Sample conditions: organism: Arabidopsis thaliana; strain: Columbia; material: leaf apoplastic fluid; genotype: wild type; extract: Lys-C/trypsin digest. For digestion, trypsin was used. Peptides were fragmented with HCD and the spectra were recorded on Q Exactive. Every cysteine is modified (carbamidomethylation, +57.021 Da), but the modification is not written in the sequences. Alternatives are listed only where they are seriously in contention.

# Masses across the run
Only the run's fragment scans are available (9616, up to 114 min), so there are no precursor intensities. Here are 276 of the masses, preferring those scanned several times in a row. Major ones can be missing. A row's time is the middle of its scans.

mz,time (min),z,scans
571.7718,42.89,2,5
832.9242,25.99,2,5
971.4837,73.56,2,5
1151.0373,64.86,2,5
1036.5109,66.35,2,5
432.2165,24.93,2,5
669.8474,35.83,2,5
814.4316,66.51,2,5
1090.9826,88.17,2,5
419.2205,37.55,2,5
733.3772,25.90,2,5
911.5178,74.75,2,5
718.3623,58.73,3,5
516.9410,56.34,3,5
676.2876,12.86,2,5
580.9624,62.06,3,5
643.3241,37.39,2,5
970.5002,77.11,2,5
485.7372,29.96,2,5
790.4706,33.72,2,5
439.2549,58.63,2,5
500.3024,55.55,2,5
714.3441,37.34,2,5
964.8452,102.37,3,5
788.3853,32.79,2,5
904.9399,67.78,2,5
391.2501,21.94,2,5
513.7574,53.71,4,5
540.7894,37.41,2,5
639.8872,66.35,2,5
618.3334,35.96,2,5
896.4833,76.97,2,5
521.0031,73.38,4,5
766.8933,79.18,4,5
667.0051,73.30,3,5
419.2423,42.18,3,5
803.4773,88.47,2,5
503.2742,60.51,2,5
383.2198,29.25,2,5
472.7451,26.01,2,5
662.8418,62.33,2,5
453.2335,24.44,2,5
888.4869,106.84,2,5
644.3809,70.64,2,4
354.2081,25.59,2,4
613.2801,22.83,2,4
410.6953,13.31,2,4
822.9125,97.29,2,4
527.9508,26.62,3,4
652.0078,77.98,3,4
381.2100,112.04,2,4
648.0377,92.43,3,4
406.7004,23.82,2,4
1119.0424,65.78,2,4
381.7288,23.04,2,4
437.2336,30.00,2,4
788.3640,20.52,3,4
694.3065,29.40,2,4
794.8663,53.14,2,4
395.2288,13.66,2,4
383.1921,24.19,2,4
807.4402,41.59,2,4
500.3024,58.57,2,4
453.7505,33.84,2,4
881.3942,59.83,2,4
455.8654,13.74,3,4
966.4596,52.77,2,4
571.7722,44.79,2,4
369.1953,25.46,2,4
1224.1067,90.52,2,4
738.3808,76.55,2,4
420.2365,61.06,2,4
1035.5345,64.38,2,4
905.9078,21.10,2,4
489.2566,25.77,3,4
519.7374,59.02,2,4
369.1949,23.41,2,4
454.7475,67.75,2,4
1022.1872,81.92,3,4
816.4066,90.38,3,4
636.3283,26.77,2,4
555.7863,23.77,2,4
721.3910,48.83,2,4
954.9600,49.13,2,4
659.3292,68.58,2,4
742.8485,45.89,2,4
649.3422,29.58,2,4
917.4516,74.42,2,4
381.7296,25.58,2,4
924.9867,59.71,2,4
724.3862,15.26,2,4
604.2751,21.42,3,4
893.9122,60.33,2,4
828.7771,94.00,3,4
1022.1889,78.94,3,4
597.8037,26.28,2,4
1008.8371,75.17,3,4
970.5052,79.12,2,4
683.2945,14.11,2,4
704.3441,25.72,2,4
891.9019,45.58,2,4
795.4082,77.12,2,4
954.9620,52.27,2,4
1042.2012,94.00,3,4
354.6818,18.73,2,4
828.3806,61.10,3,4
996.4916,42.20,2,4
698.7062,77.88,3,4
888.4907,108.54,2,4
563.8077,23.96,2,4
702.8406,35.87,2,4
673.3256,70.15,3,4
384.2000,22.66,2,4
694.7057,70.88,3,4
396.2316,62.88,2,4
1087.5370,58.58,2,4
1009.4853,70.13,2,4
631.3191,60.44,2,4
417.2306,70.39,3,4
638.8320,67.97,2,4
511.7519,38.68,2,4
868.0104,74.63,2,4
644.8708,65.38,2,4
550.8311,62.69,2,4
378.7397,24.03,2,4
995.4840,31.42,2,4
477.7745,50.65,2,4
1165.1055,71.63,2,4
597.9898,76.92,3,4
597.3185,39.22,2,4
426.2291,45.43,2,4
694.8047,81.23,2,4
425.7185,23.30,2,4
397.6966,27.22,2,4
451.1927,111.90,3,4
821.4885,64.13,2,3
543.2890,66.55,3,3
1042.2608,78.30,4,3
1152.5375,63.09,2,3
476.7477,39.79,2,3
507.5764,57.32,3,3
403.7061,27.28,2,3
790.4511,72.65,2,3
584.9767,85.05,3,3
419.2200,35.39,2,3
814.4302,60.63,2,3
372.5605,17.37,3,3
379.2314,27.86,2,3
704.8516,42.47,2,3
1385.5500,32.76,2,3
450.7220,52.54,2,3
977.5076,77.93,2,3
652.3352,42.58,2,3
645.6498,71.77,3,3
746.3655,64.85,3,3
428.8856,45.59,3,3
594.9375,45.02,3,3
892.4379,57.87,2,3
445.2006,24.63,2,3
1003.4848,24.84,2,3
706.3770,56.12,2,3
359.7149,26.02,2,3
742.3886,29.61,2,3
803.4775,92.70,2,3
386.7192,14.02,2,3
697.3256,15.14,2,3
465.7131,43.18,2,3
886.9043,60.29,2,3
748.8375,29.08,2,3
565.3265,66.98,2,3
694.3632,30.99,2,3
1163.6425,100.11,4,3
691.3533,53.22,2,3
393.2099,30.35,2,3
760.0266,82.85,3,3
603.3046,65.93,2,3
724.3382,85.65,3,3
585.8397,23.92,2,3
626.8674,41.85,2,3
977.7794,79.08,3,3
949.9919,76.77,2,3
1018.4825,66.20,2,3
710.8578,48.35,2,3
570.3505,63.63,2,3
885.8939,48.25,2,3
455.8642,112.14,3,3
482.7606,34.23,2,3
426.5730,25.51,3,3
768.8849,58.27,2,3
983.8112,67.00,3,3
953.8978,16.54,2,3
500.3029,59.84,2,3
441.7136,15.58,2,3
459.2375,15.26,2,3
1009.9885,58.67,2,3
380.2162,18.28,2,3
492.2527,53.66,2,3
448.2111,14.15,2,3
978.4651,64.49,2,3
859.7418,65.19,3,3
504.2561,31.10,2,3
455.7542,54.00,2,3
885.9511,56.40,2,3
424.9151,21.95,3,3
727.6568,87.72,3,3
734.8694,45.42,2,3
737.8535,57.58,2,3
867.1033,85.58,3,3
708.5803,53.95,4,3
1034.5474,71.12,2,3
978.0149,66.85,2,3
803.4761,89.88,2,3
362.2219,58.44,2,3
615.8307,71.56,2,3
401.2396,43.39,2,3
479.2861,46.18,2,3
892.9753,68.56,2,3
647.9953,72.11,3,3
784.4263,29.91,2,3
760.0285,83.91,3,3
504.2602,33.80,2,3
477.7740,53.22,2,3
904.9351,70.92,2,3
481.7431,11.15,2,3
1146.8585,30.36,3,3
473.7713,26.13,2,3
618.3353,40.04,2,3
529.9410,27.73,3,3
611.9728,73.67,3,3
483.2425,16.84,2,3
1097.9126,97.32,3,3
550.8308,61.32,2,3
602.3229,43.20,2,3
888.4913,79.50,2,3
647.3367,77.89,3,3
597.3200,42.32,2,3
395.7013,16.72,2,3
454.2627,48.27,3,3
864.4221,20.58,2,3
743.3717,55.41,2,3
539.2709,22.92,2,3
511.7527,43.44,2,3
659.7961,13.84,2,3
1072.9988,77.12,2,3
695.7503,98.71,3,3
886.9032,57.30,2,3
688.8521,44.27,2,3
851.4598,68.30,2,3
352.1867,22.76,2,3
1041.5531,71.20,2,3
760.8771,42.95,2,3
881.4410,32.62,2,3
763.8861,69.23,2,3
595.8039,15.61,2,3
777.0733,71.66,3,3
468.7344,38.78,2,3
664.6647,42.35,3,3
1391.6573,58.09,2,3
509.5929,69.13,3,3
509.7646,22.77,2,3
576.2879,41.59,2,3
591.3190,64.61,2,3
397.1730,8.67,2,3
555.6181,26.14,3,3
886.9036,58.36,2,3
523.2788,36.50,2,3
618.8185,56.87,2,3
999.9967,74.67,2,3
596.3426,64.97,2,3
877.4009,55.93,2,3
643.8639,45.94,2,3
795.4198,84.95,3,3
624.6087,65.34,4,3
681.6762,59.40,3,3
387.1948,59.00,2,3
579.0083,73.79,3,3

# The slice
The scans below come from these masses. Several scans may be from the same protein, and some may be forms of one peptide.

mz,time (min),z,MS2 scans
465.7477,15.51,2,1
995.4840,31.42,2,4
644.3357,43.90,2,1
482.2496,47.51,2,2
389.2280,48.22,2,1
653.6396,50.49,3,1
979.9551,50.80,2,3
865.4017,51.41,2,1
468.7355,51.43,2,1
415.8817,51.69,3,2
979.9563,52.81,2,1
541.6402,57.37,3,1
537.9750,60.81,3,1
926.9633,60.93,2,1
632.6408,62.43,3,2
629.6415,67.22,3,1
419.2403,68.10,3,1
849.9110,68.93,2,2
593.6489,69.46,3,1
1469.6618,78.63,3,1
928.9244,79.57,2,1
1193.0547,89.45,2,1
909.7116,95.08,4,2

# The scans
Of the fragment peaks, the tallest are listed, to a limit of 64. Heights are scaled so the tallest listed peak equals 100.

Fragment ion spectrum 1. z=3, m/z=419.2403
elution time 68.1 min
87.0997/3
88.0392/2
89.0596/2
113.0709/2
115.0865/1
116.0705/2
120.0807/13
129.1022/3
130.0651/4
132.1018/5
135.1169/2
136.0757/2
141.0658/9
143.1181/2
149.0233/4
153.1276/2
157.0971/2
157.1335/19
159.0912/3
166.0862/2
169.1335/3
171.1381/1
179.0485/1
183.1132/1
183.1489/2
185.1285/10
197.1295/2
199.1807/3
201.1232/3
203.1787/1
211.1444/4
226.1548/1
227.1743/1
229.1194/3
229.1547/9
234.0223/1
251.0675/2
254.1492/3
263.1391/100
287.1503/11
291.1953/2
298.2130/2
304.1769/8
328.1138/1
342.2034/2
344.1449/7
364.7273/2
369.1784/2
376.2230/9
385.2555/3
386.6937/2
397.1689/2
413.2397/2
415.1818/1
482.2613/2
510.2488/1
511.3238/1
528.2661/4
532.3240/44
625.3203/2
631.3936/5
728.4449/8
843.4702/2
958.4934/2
Sequence: ALLDDPVFRPL
P(correct): 0.99
Assigned peaks:
532.3240,y4
157.1335,a2
120.0807,imm F
185.1285,b2
229.1547,y2
728.4449,y6
344.1449,internal-LDD
631.3936,y5
132.1018,y1
528.2661,b5
211.1444,y2-H2O
385.2555,y3
364.7273,y6++
413.2397,b4
958.4934,y8
298.2130,b3
88.0392,imm D
625.3203,b6
342.2034,internal-LLD
843.4702,y7
328.1138,internal-DDP

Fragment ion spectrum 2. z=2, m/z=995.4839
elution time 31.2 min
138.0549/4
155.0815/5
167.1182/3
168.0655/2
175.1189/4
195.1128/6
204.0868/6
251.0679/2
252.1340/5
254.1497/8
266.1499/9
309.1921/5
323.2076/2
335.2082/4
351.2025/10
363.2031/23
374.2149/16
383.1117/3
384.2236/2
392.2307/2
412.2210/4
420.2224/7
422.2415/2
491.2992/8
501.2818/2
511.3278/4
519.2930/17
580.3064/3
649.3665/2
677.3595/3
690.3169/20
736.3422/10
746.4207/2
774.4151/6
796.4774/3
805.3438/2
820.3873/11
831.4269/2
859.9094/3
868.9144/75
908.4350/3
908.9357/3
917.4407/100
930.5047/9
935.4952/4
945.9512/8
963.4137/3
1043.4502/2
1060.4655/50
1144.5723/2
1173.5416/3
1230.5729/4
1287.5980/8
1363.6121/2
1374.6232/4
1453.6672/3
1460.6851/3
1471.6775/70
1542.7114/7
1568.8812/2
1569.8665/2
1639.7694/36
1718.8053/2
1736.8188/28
Sequence: VGPPPAPSGGLPGTDNSDQAR
P(correct): 0.99
Assigned peaks:
917.4407,y19++
868.9144,y18++
1471.6775,y15
1060.4655,y10
1639.7694,y17
1736.8188,y18
363.2031,internal-PPPA
690.3169,y6
519.2930,b6
374.2149,y3
820.3873,y17++
351.2025,b4
736.3422,y15++
266.1499,internal-PPA
930.5047,b11
1287.5980,y13
254.1497,b3
945.9512,y20++
491.2992,a6
1542.7114,y16
195.1128,internal-PP
155.0815,internal-GP
252.1340,internal-GPP
1230.5729,y12
412.2210,internal-PSGGL
1374.6232,y14
175.1189,y1
908.9357,y19-H2O++ M+1
1173.5416,y11
963.4137,y9
167.1182,internal-PP-CO
1453.6672,y15-H2O
859.9094,y18-H2O++
908.4350,y19-H2O++
805.3438,y7
323.2076,a4
1718.8053,y18-H2O
501.2818,b6-H2O

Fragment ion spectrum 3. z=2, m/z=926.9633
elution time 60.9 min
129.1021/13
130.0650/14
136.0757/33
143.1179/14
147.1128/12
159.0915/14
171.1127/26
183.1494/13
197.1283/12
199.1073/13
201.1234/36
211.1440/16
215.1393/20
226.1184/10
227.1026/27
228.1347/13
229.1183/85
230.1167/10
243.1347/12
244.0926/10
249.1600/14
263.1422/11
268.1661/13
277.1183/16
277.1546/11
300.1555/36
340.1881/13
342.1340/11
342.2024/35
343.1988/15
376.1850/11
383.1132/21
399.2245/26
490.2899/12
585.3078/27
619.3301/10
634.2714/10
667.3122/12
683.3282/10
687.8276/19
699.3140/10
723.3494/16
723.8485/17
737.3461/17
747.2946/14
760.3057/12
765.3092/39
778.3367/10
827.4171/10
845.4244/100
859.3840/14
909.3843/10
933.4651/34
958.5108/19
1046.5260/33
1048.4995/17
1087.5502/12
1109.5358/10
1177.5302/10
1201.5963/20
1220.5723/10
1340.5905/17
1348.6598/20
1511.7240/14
Sequence: VEIYFNEIPEETIEK
P(correct): 0.99
Assigned peaks:
845.4244,y7
229.1183,b2
201.1234,a2
342.2024,b3
136.0757,imm Y
1201.5963,y10
1348.6598,y11
958.5108,y8
1511.7240,y12
340.1881,internal-EIP
129.1021,y1-H2O
490.2899,y4
1087.5502,y9
147.1128,y1
827.4171,y7-H2O
619.3301,y5

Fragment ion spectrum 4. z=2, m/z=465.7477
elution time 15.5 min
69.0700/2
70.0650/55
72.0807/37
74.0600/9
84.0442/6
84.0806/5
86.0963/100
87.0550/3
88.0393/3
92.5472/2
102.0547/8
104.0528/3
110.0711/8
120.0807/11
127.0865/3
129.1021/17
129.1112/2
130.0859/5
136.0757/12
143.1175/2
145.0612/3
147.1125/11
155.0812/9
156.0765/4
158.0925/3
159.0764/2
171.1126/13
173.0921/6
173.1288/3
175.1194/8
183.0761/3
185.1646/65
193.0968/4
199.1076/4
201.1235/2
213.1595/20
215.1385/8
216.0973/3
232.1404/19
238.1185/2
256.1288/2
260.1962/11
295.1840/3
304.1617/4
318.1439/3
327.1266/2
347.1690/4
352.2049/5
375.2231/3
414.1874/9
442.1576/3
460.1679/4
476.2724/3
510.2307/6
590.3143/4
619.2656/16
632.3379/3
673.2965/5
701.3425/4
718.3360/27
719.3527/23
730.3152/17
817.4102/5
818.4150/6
Sequence: IVVGEEER
P(correct): 0.98
Assigned peaks:
86.0963,imm L/I
185.1646,a2
72.0807,imm V
718.3360,y6
213.1595,b2
619.2656,y5
102.0547,imm E
175.1194,y1
84.0442,imm E-H2O
817.4102,y7
304.1617,y2
158.0925,y1-NH3

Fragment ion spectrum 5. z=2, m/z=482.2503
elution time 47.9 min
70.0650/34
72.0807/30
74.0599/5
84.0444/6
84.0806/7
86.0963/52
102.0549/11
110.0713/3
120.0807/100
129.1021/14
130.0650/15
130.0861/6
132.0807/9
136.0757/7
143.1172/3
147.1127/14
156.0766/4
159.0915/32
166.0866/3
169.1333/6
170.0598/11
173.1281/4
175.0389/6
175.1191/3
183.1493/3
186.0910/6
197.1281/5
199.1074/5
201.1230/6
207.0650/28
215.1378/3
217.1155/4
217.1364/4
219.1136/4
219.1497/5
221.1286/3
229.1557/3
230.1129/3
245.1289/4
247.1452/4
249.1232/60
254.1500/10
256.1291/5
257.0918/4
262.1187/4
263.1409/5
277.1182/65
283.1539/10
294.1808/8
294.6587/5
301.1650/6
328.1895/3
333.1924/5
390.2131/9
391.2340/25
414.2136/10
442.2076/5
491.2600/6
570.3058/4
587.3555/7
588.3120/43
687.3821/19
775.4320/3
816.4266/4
Sequence: FEVPTGWK
P(correct): 0.99
Assigned peaks:
120.0807,imm F
277.1182,b2
249.1232,a2
588.3120,y5
70.0650,imm P
159.0915,imm W
72.0807,imm V
687.3821,y6
147.1127,y1
129.1021,y1-H2O
102.0549,imm E
390.2131,y3
84.0806,imm K-NH3
491.2600,y4
169.1333,internal-VP-CO
84.0444,imm E-H2O
130.0861,y1-NH3
197.1281,internal-VP
442.2076,internal-PTGW
74.0599,imm T
199.1074,internal-PT
294.6587,y5++
333.1924,y2
256.1291,internal-PTG
570.3058,y5-H2O
816.4266,y7

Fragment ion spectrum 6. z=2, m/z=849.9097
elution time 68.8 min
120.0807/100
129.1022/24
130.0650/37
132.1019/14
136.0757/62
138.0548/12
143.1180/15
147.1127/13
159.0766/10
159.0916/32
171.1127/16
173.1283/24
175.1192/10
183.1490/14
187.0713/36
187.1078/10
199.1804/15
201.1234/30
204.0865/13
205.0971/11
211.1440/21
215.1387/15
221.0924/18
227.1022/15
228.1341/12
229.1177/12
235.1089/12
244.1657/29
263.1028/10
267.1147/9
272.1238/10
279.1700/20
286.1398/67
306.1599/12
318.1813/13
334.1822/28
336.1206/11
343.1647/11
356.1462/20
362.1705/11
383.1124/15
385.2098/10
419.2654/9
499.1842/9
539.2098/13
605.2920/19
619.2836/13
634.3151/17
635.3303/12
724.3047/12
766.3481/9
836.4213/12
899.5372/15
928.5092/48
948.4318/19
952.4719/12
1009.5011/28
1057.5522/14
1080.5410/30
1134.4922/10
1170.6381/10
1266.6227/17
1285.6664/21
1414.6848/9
Sequence: DAVFWAGGPYYDIPK
P(correct): 0.99
Assigned peaks:
120.0807,imm F
286.1398,b3
136.0757,imm Y
187.0713,b2
159.0916,imm W
1080.5410,y10
244.1657,y2
1009.5011,y9
129.1022,y1-H2O
1266.6227,y11
147.1127,y1
318.1813,internal-AVF
539.2098,internal-PYYD
619.2836,b5
635.3303,y5
952.4719,y8
159.0766,a2

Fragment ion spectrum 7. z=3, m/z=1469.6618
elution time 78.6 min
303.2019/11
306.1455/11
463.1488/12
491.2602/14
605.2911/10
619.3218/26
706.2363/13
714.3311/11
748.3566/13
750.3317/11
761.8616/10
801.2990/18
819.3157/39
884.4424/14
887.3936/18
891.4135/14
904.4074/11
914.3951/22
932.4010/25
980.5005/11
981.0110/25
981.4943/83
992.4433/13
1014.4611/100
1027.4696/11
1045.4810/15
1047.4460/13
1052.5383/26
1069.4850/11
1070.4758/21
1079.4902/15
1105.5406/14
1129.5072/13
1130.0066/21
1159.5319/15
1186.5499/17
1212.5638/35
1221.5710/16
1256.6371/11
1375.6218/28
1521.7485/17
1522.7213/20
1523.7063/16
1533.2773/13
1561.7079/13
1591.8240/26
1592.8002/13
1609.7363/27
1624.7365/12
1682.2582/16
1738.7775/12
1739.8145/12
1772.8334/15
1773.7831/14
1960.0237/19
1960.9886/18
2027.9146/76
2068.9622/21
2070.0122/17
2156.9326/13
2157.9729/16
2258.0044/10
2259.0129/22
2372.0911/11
Sequence: unassigned

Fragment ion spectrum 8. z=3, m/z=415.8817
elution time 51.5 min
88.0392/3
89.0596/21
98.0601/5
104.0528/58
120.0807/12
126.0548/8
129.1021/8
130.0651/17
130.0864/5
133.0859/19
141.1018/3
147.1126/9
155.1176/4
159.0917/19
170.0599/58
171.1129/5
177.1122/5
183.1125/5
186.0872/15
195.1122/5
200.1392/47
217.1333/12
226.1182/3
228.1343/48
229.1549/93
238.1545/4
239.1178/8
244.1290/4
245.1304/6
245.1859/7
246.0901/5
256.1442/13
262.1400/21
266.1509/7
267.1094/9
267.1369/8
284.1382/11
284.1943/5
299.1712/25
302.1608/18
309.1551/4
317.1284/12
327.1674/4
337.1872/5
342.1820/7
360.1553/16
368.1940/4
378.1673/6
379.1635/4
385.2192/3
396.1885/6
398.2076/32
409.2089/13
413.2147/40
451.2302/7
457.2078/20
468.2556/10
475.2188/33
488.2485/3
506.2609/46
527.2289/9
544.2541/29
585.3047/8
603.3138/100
Sequence: NIANMVPPFDK
P(correct): 0.99
Assigned peaks:
603.3138,y5
104.0528,imm M
228.1343,b2
200.1392,a2
506.2609,y4
413.2147,b4
544.2541,b5
299.1712,b3
262.1400,y2
457.2078,internal-PPFD
302.1608,y5++
360.1553,internal-PFD
186.0872,internal-AN
409.2089,y3
317.1284,internal-ANM
120.0807,imm F
217.1333,internal-PF-CO
147.1126,y1
527.2289,b5-NH3
585.3047,y5-H2O
129.1021,y1-H2O
342.1820,internal-PPF
396.1885,b4-NH3
245.1304,internal-PF
195.1122,internal-PP
246.0901,internal-NM
130.0864,y1-NH3
244.1290,y2-H2O
88.0392,imm D
385.2192,a4
488.2485,y4-H2O

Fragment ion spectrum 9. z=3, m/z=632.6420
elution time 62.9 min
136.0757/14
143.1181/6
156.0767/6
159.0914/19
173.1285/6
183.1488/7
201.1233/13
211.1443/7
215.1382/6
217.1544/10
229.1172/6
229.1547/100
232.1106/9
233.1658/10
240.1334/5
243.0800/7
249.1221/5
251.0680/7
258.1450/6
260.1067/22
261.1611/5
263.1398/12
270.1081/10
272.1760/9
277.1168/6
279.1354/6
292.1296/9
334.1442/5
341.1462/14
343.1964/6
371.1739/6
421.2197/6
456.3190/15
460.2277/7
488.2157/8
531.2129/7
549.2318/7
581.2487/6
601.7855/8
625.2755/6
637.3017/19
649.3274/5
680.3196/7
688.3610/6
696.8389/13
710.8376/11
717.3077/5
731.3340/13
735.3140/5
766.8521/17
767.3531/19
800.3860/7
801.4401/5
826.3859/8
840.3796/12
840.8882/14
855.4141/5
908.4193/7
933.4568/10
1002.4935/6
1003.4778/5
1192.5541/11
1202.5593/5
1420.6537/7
Sequence: VCPSHVLDFHPGDAFVV
P(correct): 0.99
Assigned peaks:
260.1067,b2
767.3531,b14++ M+1
766.8521,b14++
840.8882,b15++ M+1
731.3340,b13++
840.3796,b15++
1192.5541,b10
217.1544,y2
232.1106,a2
680.3196,b6
908.4193,b8
421.2197,y8++
581.2487,b5
649.3274,y12-H2O++

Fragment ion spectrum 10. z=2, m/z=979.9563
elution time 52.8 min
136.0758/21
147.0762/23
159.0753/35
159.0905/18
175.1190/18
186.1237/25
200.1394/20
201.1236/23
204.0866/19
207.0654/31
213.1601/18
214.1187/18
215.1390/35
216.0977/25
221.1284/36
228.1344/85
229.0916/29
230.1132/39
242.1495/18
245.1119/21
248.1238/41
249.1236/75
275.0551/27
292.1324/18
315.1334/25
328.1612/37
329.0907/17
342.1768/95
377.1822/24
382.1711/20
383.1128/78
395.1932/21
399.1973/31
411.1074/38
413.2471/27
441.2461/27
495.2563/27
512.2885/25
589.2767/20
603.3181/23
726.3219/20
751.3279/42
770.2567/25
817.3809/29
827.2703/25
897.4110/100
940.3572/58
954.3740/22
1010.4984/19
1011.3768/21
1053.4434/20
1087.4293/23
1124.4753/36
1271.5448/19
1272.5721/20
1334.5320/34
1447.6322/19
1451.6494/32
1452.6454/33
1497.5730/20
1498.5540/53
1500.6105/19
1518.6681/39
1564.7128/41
Sequence: INNVALGCGHDNEGLFTGA
P(correct): 0.99
Assigned peaks:
342.1768,b3
228.1344,b2
751.3279,y15-NH3++
1564.7128,b15
248.1238,y3
1518.6681,y15
230.1132,y3-H2O
328.1612,internal-NNV
1334.5320,y13
1452.6454,b14 M+1
1451.6494,b14
399.1973,internal-NNVA
441.2461,b4
495.2563,b5-NH3
512.2885,b5
377.1822,y4-H2O
147.0762,y2
395.1932,y4
726.3219,b14++
200.1394,a2
1447.6322,y14
242.1495,internal-ALG

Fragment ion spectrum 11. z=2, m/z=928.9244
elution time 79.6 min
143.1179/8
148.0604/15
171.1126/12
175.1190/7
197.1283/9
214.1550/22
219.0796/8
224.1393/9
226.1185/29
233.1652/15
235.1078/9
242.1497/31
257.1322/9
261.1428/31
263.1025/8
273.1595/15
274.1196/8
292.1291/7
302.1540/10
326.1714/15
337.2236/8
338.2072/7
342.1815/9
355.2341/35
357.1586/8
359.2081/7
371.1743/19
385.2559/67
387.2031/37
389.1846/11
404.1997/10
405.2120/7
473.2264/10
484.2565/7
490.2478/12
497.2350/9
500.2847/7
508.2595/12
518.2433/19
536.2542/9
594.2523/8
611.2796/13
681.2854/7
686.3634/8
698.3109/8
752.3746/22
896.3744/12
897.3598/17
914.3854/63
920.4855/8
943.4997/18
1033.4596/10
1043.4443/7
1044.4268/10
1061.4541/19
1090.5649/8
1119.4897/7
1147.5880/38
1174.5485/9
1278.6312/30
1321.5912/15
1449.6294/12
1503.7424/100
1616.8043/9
Sequence: GLMSFPLDGNNSTDFIE
P(correct): 0.90
Assigned peaks:
261.1428,y2
371.1743,b4-H2O
518.2433,b5-H2O
148.0604,y1
1321.5912,y12
508.2595,a5
171.1126,b2
1449.6294,b14
389.1846,b4
302.1540,b3
536.2542,b5
143.1179,a2

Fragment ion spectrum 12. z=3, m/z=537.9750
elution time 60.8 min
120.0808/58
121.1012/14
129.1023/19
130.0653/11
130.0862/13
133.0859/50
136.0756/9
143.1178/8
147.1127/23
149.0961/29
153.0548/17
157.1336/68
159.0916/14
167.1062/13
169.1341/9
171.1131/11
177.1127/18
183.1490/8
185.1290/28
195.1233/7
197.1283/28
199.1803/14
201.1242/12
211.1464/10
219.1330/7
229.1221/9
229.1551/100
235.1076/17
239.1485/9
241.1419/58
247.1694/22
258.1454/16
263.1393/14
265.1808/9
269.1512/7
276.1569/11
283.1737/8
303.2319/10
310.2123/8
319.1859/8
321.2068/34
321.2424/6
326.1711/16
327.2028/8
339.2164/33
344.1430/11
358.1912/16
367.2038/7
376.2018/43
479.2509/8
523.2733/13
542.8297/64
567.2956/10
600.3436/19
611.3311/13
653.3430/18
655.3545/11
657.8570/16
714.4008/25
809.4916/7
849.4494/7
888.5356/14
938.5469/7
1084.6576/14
Relative to scan 1, this peptide measures about 356.20 Da heavier. The peaks in common include that scan's b2. Shifted by that mass, divided by the ion's charge: scan 1's y4 to 888.5356 (y7 here), y6 to 1084.6576 (y9 here), y6++ to 542.8297 (y9++ here).
Sequence: ALLDDPVFRPLVEK
P(correct): 0.99
Assigned peaks:
157.1336,a2
542.8297,y9++
120.0808,imm F
185.1290,b2
714.4008,y12++
147.1127,y1
129.1023,y1-H2O
600.3436,y10++
657.8570,y11++
258.1454,y2-H2O
1084.6576,y9
888.5356,y7
130.0862,y1-NH3
276.1569,y2
310.2123,internal-PLV

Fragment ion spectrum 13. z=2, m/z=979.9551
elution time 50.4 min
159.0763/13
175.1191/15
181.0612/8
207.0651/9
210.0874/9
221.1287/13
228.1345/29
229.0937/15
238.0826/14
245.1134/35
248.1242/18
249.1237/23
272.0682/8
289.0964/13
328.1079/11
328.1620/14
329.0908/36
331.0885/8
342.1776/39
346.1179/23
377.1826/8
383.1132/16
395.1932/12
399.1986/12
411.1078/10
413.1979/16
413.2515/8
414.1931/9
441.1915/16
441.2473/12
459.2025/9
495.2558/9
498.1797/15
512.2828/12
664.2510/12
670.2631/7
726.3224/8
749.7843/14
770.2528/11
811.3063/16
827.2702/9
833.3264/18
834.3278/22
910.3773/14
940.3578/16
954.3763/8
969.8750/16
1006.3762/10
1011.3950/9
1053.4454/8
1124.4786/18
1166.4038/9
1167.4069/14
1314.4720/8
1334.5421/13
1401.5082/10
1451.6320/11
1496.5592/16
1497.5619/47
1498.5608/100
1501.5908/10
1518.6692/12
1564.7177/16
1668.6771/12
The same precursor as scan 10, but 2 min earlier. Shared peaks include that scan's b5, b14, b14++, b15, y3, y4, y13 and y15.
Sequence: INNVALGCGHDNEGLFTGA
P(correct): 0.90
Assigned peaks:
342.1776,b3
228.1345,b2
248.1242,y3
1564.7177,b15
1334.5421,y13
512.2828,b5
1518.6692,y15
441.2473,b4
395.1932,y4
1451.6320,b14
495.2558,b5-NH3
413.2515,a4
377.1826,y4-H2O
726.3224,b14++

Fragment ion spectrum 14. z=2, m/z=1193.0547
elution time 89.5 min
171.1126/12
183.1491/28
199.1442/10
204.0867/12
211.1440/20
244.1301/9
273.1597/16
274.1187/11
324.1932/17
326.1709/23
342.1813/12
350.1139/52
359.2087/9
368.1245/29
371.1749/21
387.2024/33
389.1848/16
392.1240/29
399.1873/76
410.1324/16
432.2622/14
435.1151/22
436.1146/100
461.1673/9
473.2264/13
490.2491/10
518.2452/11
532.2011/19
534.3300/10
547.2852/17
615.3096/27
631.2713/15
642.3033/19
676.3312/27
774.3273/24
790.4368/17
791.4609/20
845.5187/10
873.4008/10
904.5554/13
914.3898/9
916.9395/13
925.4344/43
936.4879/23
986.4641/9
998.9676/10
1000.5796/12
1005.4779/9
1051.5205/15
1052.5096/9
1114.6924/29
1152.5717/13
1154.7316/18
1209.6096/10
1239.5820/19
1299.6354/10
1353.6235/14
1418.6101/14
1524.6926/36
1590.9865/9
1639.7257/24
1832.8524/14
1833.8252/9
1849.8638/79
Compared with scan 11, this peptide measures about 528.26 Da heavier. The peaks in common include that scan's b2 and b4. Shifted by that mass: that scan's y1 to 676.3312 (y5 here), y12 to 1849.8638 (y16 here).
Sequence: GLMSFPLDGNNSTDFIEDWVK
P(correct): 0.99
Assigned peaks:
1849.8638,y16
925.4344,y16++
1524.6926,y13
676.3312,y5
1639.7257,y14
936.4879,y7
326.1709,internal-PLD
371.1749,b4-H2O
1239.5820,y10
547.2852,y4
389.1848,b4
1051.5205,y8
432.2622,y3
1832.8524,y16-NH3
1353.6235,y11
1152.5717,y9
171.1126,b2
518.2452,b5-H2O
998.9676,y17++

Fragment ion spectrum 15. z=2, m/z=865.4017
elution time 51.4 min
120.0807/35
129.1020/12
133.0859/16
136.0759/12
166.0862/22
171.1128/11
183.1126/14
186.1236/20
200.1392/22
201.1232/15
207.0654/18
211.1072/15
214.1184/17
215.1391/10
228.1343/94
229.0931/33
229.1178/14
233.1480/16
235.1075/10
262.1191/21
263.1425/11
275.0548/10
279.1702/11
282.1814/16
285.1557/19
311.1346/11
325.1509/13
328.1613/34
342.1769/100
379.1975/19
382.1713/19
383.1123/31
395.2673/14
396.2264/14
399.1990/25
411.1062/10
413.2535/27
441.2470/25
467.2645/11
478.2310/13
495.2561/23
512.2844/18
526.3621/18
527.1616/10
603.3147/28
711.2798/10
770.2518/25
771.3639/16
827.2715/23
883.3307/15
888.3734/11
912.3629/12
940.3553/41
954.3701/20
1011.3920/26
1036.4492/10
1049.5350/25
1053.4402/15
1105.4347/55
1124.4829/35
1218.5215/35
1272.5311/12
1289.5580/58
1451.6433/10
Against scan 13, this peptide measures about 229.11 Da lighter. The peaks in common include that scan's b2, b3, b4, b5 and b14. Shifted by that mass: scan 13's y4 to 166.0862 (y1 here), y13 to 1105.4347 (y10 here), y15 to 1289.5580 (y12 here).
Sequence: INNVALGCGHDNEGLF
P(correct): 0.99
Assigned peaks:
342.1769,b3
228.1343,b2
1289.5580,y12
1105.4347,y10
1218.5215,y11
120.0807,imm F
328.1613,internal-NNV
413.2535,a4
399.1990,internal-NNVA
441.2470,b4
495.2561,b5-NH3
166.0862,y1
200.1392,a2
285.1557,internal-NVA
512.2844,b5
211.1072,b2-NH3
325.1509,b3-NH3
1272.5311,y12-NH3
279.1702,y2
1451.6433,b14

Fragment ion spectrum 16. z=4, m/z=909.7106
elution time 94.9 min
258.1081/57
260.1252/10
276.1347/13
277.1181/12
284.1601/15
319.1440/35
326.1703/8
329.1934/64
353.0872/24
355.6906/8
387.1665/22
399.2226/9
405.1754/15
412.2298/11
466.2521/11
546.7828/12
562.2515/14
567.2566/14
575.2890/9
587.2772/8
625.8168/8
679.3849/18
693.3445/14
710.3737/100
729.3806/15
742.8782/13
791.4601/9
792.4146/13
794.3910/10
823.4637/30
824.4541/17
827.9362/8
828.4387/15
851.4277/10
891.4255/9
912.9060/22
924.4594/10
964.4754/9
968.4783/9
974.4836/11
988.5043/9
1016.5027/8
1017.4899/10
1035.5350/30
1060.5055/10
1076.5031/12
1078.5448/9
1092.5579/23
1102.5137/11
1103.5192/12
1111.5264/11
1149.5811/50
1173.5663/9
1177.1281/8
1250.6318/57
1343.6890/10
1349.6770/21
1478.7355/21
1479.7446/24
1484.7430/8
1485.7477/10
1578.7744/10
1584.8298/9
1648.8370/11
Sequence: EQFPTISFADFHQLAGVVAVEVTGGPDIPFHPGR
P(correct): 0.90
Assigned peaks:
710.3737,y6
329.1934,y3
258.1081,b2
1250.6318,y12
1149.5811,y11
823.4637,y7
1035.5350,y9
1479.7446,y14 M+1
1092.5579,y10
387.1665,b3-H2O
1478.7355,y14
405.1754,b3
693.3445,y6-NH3
276.1347,internal-QF
546.7828,y10++
466.2521,y4
412.2298,y7++
1648.8370,y16
1343.6890,y26++
575.2890,y11++
399.2226,internal-PTIS
1177.1281,y23++
326.1703,internal-PDI
625.8168,y12++
355.6906,y6++

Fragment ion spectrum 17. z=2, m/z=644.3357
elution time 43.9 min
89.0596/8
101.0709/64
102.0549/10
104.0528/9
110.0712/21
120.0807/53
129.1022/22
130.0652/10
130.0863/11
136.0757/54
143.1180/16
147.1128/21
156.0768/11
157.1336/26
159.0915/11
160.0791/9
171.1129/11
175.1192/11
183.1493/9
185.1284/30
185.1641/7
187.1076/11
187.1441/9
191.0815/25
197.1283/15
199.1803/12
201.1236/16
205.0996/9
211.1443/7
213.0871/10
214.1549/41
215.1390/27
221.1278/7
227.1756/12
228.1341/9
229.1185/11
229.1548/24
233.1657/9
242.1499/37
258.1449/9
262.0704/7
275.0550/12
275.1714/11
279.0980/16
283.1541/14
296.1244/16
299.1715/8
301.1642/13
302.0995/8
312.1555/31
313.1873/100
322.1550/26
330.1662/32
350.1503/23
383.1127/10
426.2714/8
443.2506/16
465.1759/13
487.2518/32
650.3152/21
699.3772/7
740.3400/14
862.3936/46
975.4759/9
Sequence: ALQLPDYPDQK
P(correct): 0.99
Assigned peaks:
313.1873,b3
101.0709,imm Q
136.0757,imm Y
862.3936,y7
487.2518,y4
185.1284,b2
157.1336,a2
129.1022,y1-H2O
147.1128,y1
650.3152,y5
275.1714,y2
130.0863,y1-NH3
258.1449,y2-NH3
975.4759,y8
426.2714,b4

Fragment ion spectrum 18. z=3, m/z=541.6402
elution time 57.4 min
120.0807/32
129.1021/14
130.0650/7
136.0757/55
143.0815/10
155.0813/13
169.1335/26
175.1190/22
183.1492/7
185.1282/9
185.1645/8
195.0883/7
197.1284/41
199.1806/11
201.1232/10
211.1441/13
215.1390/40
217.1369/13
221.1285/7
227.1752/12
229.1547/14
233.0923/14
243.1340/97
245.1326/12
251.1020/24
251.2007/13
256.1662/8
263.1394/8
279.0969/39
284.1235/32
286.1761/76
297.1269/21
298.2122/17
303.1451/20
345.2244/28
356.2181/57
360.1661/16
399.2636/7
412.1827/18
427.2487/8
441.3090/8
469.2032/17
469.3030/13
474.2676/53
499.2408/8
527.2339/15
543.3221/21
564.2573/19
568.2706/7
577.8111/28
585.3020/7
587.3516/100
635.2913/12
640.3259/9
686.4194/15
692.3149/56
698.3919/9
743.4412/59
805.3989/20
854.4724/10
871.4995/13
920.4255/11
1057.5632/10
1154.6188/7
Sequence: LEIIPGEQGVIEVAR
P(correct): 0.99
Assigned peaks:
587.3516,y5
243.1340,b2
743.4412,y7
356.2181,b3
474.2676,y4
215.1390,a2
284.1235,internal-PGE
345.2244,y3
577.8111,y11++
175.1190,y1
412.1827,internal-PGEQ
469.2032,internal-PGEQG
686.4194,y6
871.4995,y8
469.3030,b4
854.4724,y8-NH3
1057.5632,y10
441.3090,a4
427.2487,y8-H2O++
568.2706,internal-PGEQGV
1154.6188,y11

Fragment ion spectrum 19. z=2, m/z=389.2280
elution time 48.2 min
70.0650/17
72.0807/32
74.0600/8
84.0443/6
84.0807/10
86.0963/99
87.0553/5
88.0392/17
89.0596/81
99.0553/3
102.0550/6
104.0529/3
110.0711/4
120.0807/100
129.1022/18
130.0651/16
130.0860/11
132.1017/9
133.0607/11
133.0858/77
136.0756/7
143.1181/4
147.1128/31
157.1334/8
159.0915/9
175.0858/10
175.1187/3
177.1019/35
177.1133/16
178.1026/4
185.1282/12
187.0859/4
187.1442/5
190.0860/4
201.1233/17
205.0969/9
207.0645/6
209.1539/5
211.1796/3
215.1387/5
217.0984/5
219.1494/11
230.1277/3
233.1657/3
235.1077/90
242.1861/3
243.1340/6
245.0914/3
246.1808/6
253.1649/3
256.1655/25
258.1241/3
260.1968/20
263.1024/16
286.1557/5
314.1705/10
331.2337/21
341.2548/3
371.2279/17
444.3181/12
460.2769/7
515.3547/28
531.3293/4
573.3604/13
Sequence: DFALALK
P(correct): 0.85
Could also be: none of these [0.15]
Assigned peaks:
120.0807,imm F
86.0963,imm L/I
235.1077,a2
147.1128,y1
515.3547,y5
256.1655,internal-ALA
331.2337,y3
260.1968,y2
129.1022,y1-H2O
88.0392,a1
263.1024,b2
444.3181,y4
185.1282,internal-AL
130.0860,y1-NH3
84.0807,imm K-NH3
157.1334,internal-AL-CO
245.0914,b2-H2O
242.1861,y2-H2O

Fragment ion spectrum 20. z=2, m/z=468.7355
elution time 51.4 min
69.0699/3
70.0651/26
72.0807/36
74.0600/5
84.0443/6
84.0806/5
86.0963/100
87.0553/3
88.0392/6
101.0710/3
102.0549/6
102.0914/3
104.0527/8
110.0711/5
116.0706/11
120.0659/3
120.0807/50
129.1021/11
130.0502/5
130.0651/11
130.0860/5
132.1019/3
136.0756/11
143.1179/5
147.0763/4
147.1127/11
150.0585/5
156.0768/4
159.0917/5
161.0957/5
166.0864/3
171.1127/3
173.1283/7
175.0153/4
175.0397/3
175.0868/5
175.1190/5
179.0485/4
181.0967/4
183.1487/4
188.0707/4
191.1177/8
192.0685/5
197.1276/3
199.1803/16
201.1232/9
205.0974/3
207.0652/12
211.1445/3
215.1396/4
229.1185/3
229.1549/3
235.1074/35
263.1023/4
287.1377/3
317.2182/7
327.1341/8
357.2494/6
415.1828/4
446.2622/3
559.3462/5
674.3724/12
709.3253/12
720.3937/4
Sequence: DFDLEGLK
P(correct): 0.99
Assigned peaks:
86.0963,imm L/I
120.0807,imm F
235.1074,a2
674.3724,y6
129.1021,y1-H2O
147.1127,y1
201.1232,internal-DL-CO
317.2182,y3
88.0392,a1
84.0443,imm E-H2O
102.0549,imm E
84.0806,imm K-NH3
130.0860,y1-NH3
143.1179,internal-GL-CO
559.3462,y5
263.1023,b2
415.1828,internal-DLEG
229.1185,internal-DL
446.2622,y4
171.1127,internal-GL

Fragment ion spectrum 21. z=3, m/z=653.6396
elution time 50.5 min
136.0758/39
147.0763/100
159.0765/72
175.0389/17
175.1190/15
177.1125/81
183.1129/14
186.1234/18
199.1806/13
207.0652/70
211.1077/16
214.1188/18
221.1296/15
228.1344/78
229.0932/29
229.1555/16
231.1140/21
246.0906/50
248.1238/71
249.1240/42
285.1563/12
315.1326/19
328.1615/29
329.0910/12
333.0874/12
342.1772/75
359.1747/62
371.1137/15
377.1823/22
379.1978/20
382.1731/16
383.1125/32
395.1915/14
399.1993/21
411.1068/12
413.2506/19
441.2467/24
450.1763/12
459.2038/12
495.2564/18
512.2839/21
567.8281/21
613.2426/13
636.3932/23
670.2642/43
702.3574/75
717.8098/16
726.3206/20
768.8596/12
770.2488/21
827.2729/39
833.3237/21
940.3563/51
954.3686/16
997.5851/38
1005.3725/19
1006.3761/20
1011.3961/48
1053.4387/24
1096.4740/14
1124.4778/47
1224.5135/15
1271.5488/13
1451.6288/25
Same neutral mass as scan 10, in a different charge state, but 2 min earlier. Recurring here: that scan's b3, b4, b5, b14, b14++, y2, y3 and y4.
Sequence: INNVALGCGHDNEGLFTGA
P(correct): 0.90
Assigned peaks:
147.0763,y2
228.1344,b2
342.1772,b3
248.1238,y3
328.1615,internal-NNV
1451.6288,b14
441.2467,b4
377.1823,y4-H2O
512.2839,b5
399.1993,internal-NNVA
726.3206,b14++
413.2506,a4
495.2564,b5-NH3
717.8098,b14-NH3++
211.1077,b2-NH3
395.1915,y4
285.1563,internal-NVA

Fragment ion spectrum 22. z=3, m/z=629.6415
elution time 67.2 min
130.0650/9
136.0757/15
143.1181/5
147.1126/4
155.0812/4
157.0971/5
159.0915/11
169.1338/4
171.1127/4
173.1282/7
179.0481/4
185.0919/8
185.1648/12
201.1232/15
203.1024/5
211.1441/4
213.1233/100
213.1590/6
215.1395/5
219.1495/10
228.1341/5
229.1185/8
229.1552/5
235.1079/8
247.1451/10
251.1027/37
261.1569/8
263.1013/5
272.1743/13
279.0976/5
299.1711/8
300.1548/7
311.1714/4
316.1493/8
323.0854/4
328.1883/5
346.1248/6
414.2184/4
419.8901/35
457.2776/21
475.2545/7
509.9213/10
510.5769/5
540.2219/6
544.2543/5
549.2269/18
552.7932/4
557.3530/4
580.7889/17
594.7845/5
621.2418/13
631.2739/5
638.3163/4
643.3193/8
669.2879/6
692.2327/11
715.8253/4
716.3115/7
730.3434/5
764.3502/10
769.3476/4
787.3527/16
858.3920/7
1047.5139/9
Sequence: TEDLWAALEAGSGEPVNK
P(correct): 0.90
Assigned peaks:
457.2776,y4
787.3527,b7
159.0915,imm W
261.1569,y2
716.3115,b6
346.1248,b3
203.1024,a2
147.1126,y1
769.3476,b7-H2O

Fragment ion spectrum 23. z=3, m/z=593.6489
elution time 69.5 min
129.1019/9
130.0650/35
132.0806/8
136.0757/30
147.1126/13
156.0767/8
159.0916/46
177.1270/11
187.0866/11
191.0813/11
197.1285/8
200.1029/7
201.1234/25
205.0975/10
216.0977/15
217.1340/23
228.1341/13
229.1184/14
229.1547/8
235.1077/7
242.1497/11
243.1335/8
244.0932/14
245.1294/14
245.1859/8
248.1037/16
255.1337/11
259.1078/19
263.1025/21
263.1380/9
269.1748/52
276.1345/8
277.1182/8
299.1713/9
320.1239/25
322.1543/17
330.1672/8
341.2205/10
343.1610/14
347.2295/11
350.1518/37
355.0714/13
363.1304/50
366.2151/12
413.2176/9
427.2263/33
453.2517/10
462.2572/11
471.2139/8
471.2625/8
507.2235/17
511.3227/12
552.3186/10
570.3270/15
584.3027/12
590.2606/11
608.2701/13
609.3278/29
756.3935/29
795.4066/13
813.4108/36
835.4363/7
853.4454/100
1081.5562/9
Sequence: LGTAQVQDLPFFDTVK
P(correct): 0.99
Assigned peaks:
853.4454,y7
813.4108,b8
427.2263,y7++
756.3935,y6
609.3278,y5
507.2235,internal-PFFD
570.3270,b6
343.1610,internal-VQD
147.1126,y1
795.4066,b8-H2O
608.2701,internal-PFFDT
347.2295,y3
462.2572,y4
552.3186,b6-H2O
129.1019,y1-H2O
1081.5562,y9
299.1713,internal-AQV
229.1547,y2-NH3
835.4363,y7-H2O

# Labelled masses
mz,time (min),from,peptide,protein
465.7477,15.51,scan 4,IVVGEEER,RCCR
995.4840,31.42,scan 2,VGPPPAPSGGLPGTDNSDQAR,16 kDa subunit of oxygen evolving system of photosystem II (A0A178UY46)
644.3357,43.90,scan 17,ALQLPDYPDQK,DHS2
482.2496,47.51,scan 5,FEVPTGWK,At1g23190 (or a close relative)
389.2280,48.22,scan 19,DFALALK,16 kDa subunit of oxygen evolving system of photosystem II (A0A178UY46)
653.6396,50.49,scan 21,INNVALGCGHDNEGLFTGA,ASPG1
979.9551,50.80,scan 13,INNVALGCGHDNEGLFTGA,ASPG1
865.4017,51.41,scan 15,INNVALGCGHDNEGLF,ASPG1
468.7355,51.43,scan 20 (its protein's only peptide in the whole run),DFDLEGLK,FHY1 (rests on one peptide)
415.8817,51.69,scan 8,NIANMVPPFDK,BCA2 (or a close relative)
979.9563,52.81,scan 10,INNVALGCGHDNEGLFTGA,ASPG1
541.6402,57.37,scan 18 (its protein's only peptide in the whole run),LEIIPGEQGVIEVAR,DXR (rests on one peptide)
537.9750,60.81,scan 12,ALLDDPVFRPLVEK,APX1
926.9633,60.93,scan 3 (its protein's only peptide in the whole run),VEIYFNEIPEETIEK,Maf-like protein (A0A178UED0) (rests on one peptide)
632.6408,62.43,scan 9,VCPSHVLDFHPGDAFVV,BCA2
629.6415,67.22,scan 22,TEDLWAALEAGSGEPVNK,APM1
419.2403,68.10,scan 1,ALLDDPVFRPL,APX1
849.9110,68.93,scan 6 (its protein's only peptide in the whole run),DAVFWAGGPYYDIPK,PER47 (rests on one peptide)
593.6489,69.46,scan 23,LGTAQVQDLPFFDTVK,GLDP2
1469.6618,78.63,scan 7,unknown,-
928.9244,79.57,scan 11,GLMSFPLDGNNSTDFIE,BCA2 (or a close relative)
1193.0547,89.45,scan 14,GLMSFPLDGNNSTDFIEDWVK,BCA2 (or a close relative)
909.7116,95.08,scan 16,EQFPTISFADFHQLAGVVAVEVTGGPDIPFHPGR,APX1

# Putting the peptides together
- Scans 1, 12 and 16: 3 peptides of L-ascorbate peroxidase 1, cytosolic (APX1, Q05431, Arabidopsis thaliana). These scans cover residues 86-119 and 210-223 of its 250 residues.
- Scans 2 and 19: 2 peptides of 16 kDa subunit of oxygen evolving system of photosystem II (At4g21280, A0A178UY46, Arabidopsis thaliana). These scans cover residues 82-109 of its 223 residues.
- Scans 8, 9, 11 and 14: 4 peptides of Beta carbonic anhydrase 2, chloroplastic (BCA2, P42737, Arabidopsis thaliana). These scans cover residues 167-183, 185-195 and 230-250 of its 331 residues. 3 of the peptides could also come from a close relative.
- Scans 10, 13, 15 and 21: 2 peptides of Protein ASPARTIC PROTEASE IN GUARD CELL 1 (ASPG1, Q9LS40, Arabidopsis thaliana). These scans cover residues 264-282 of its 500 residues.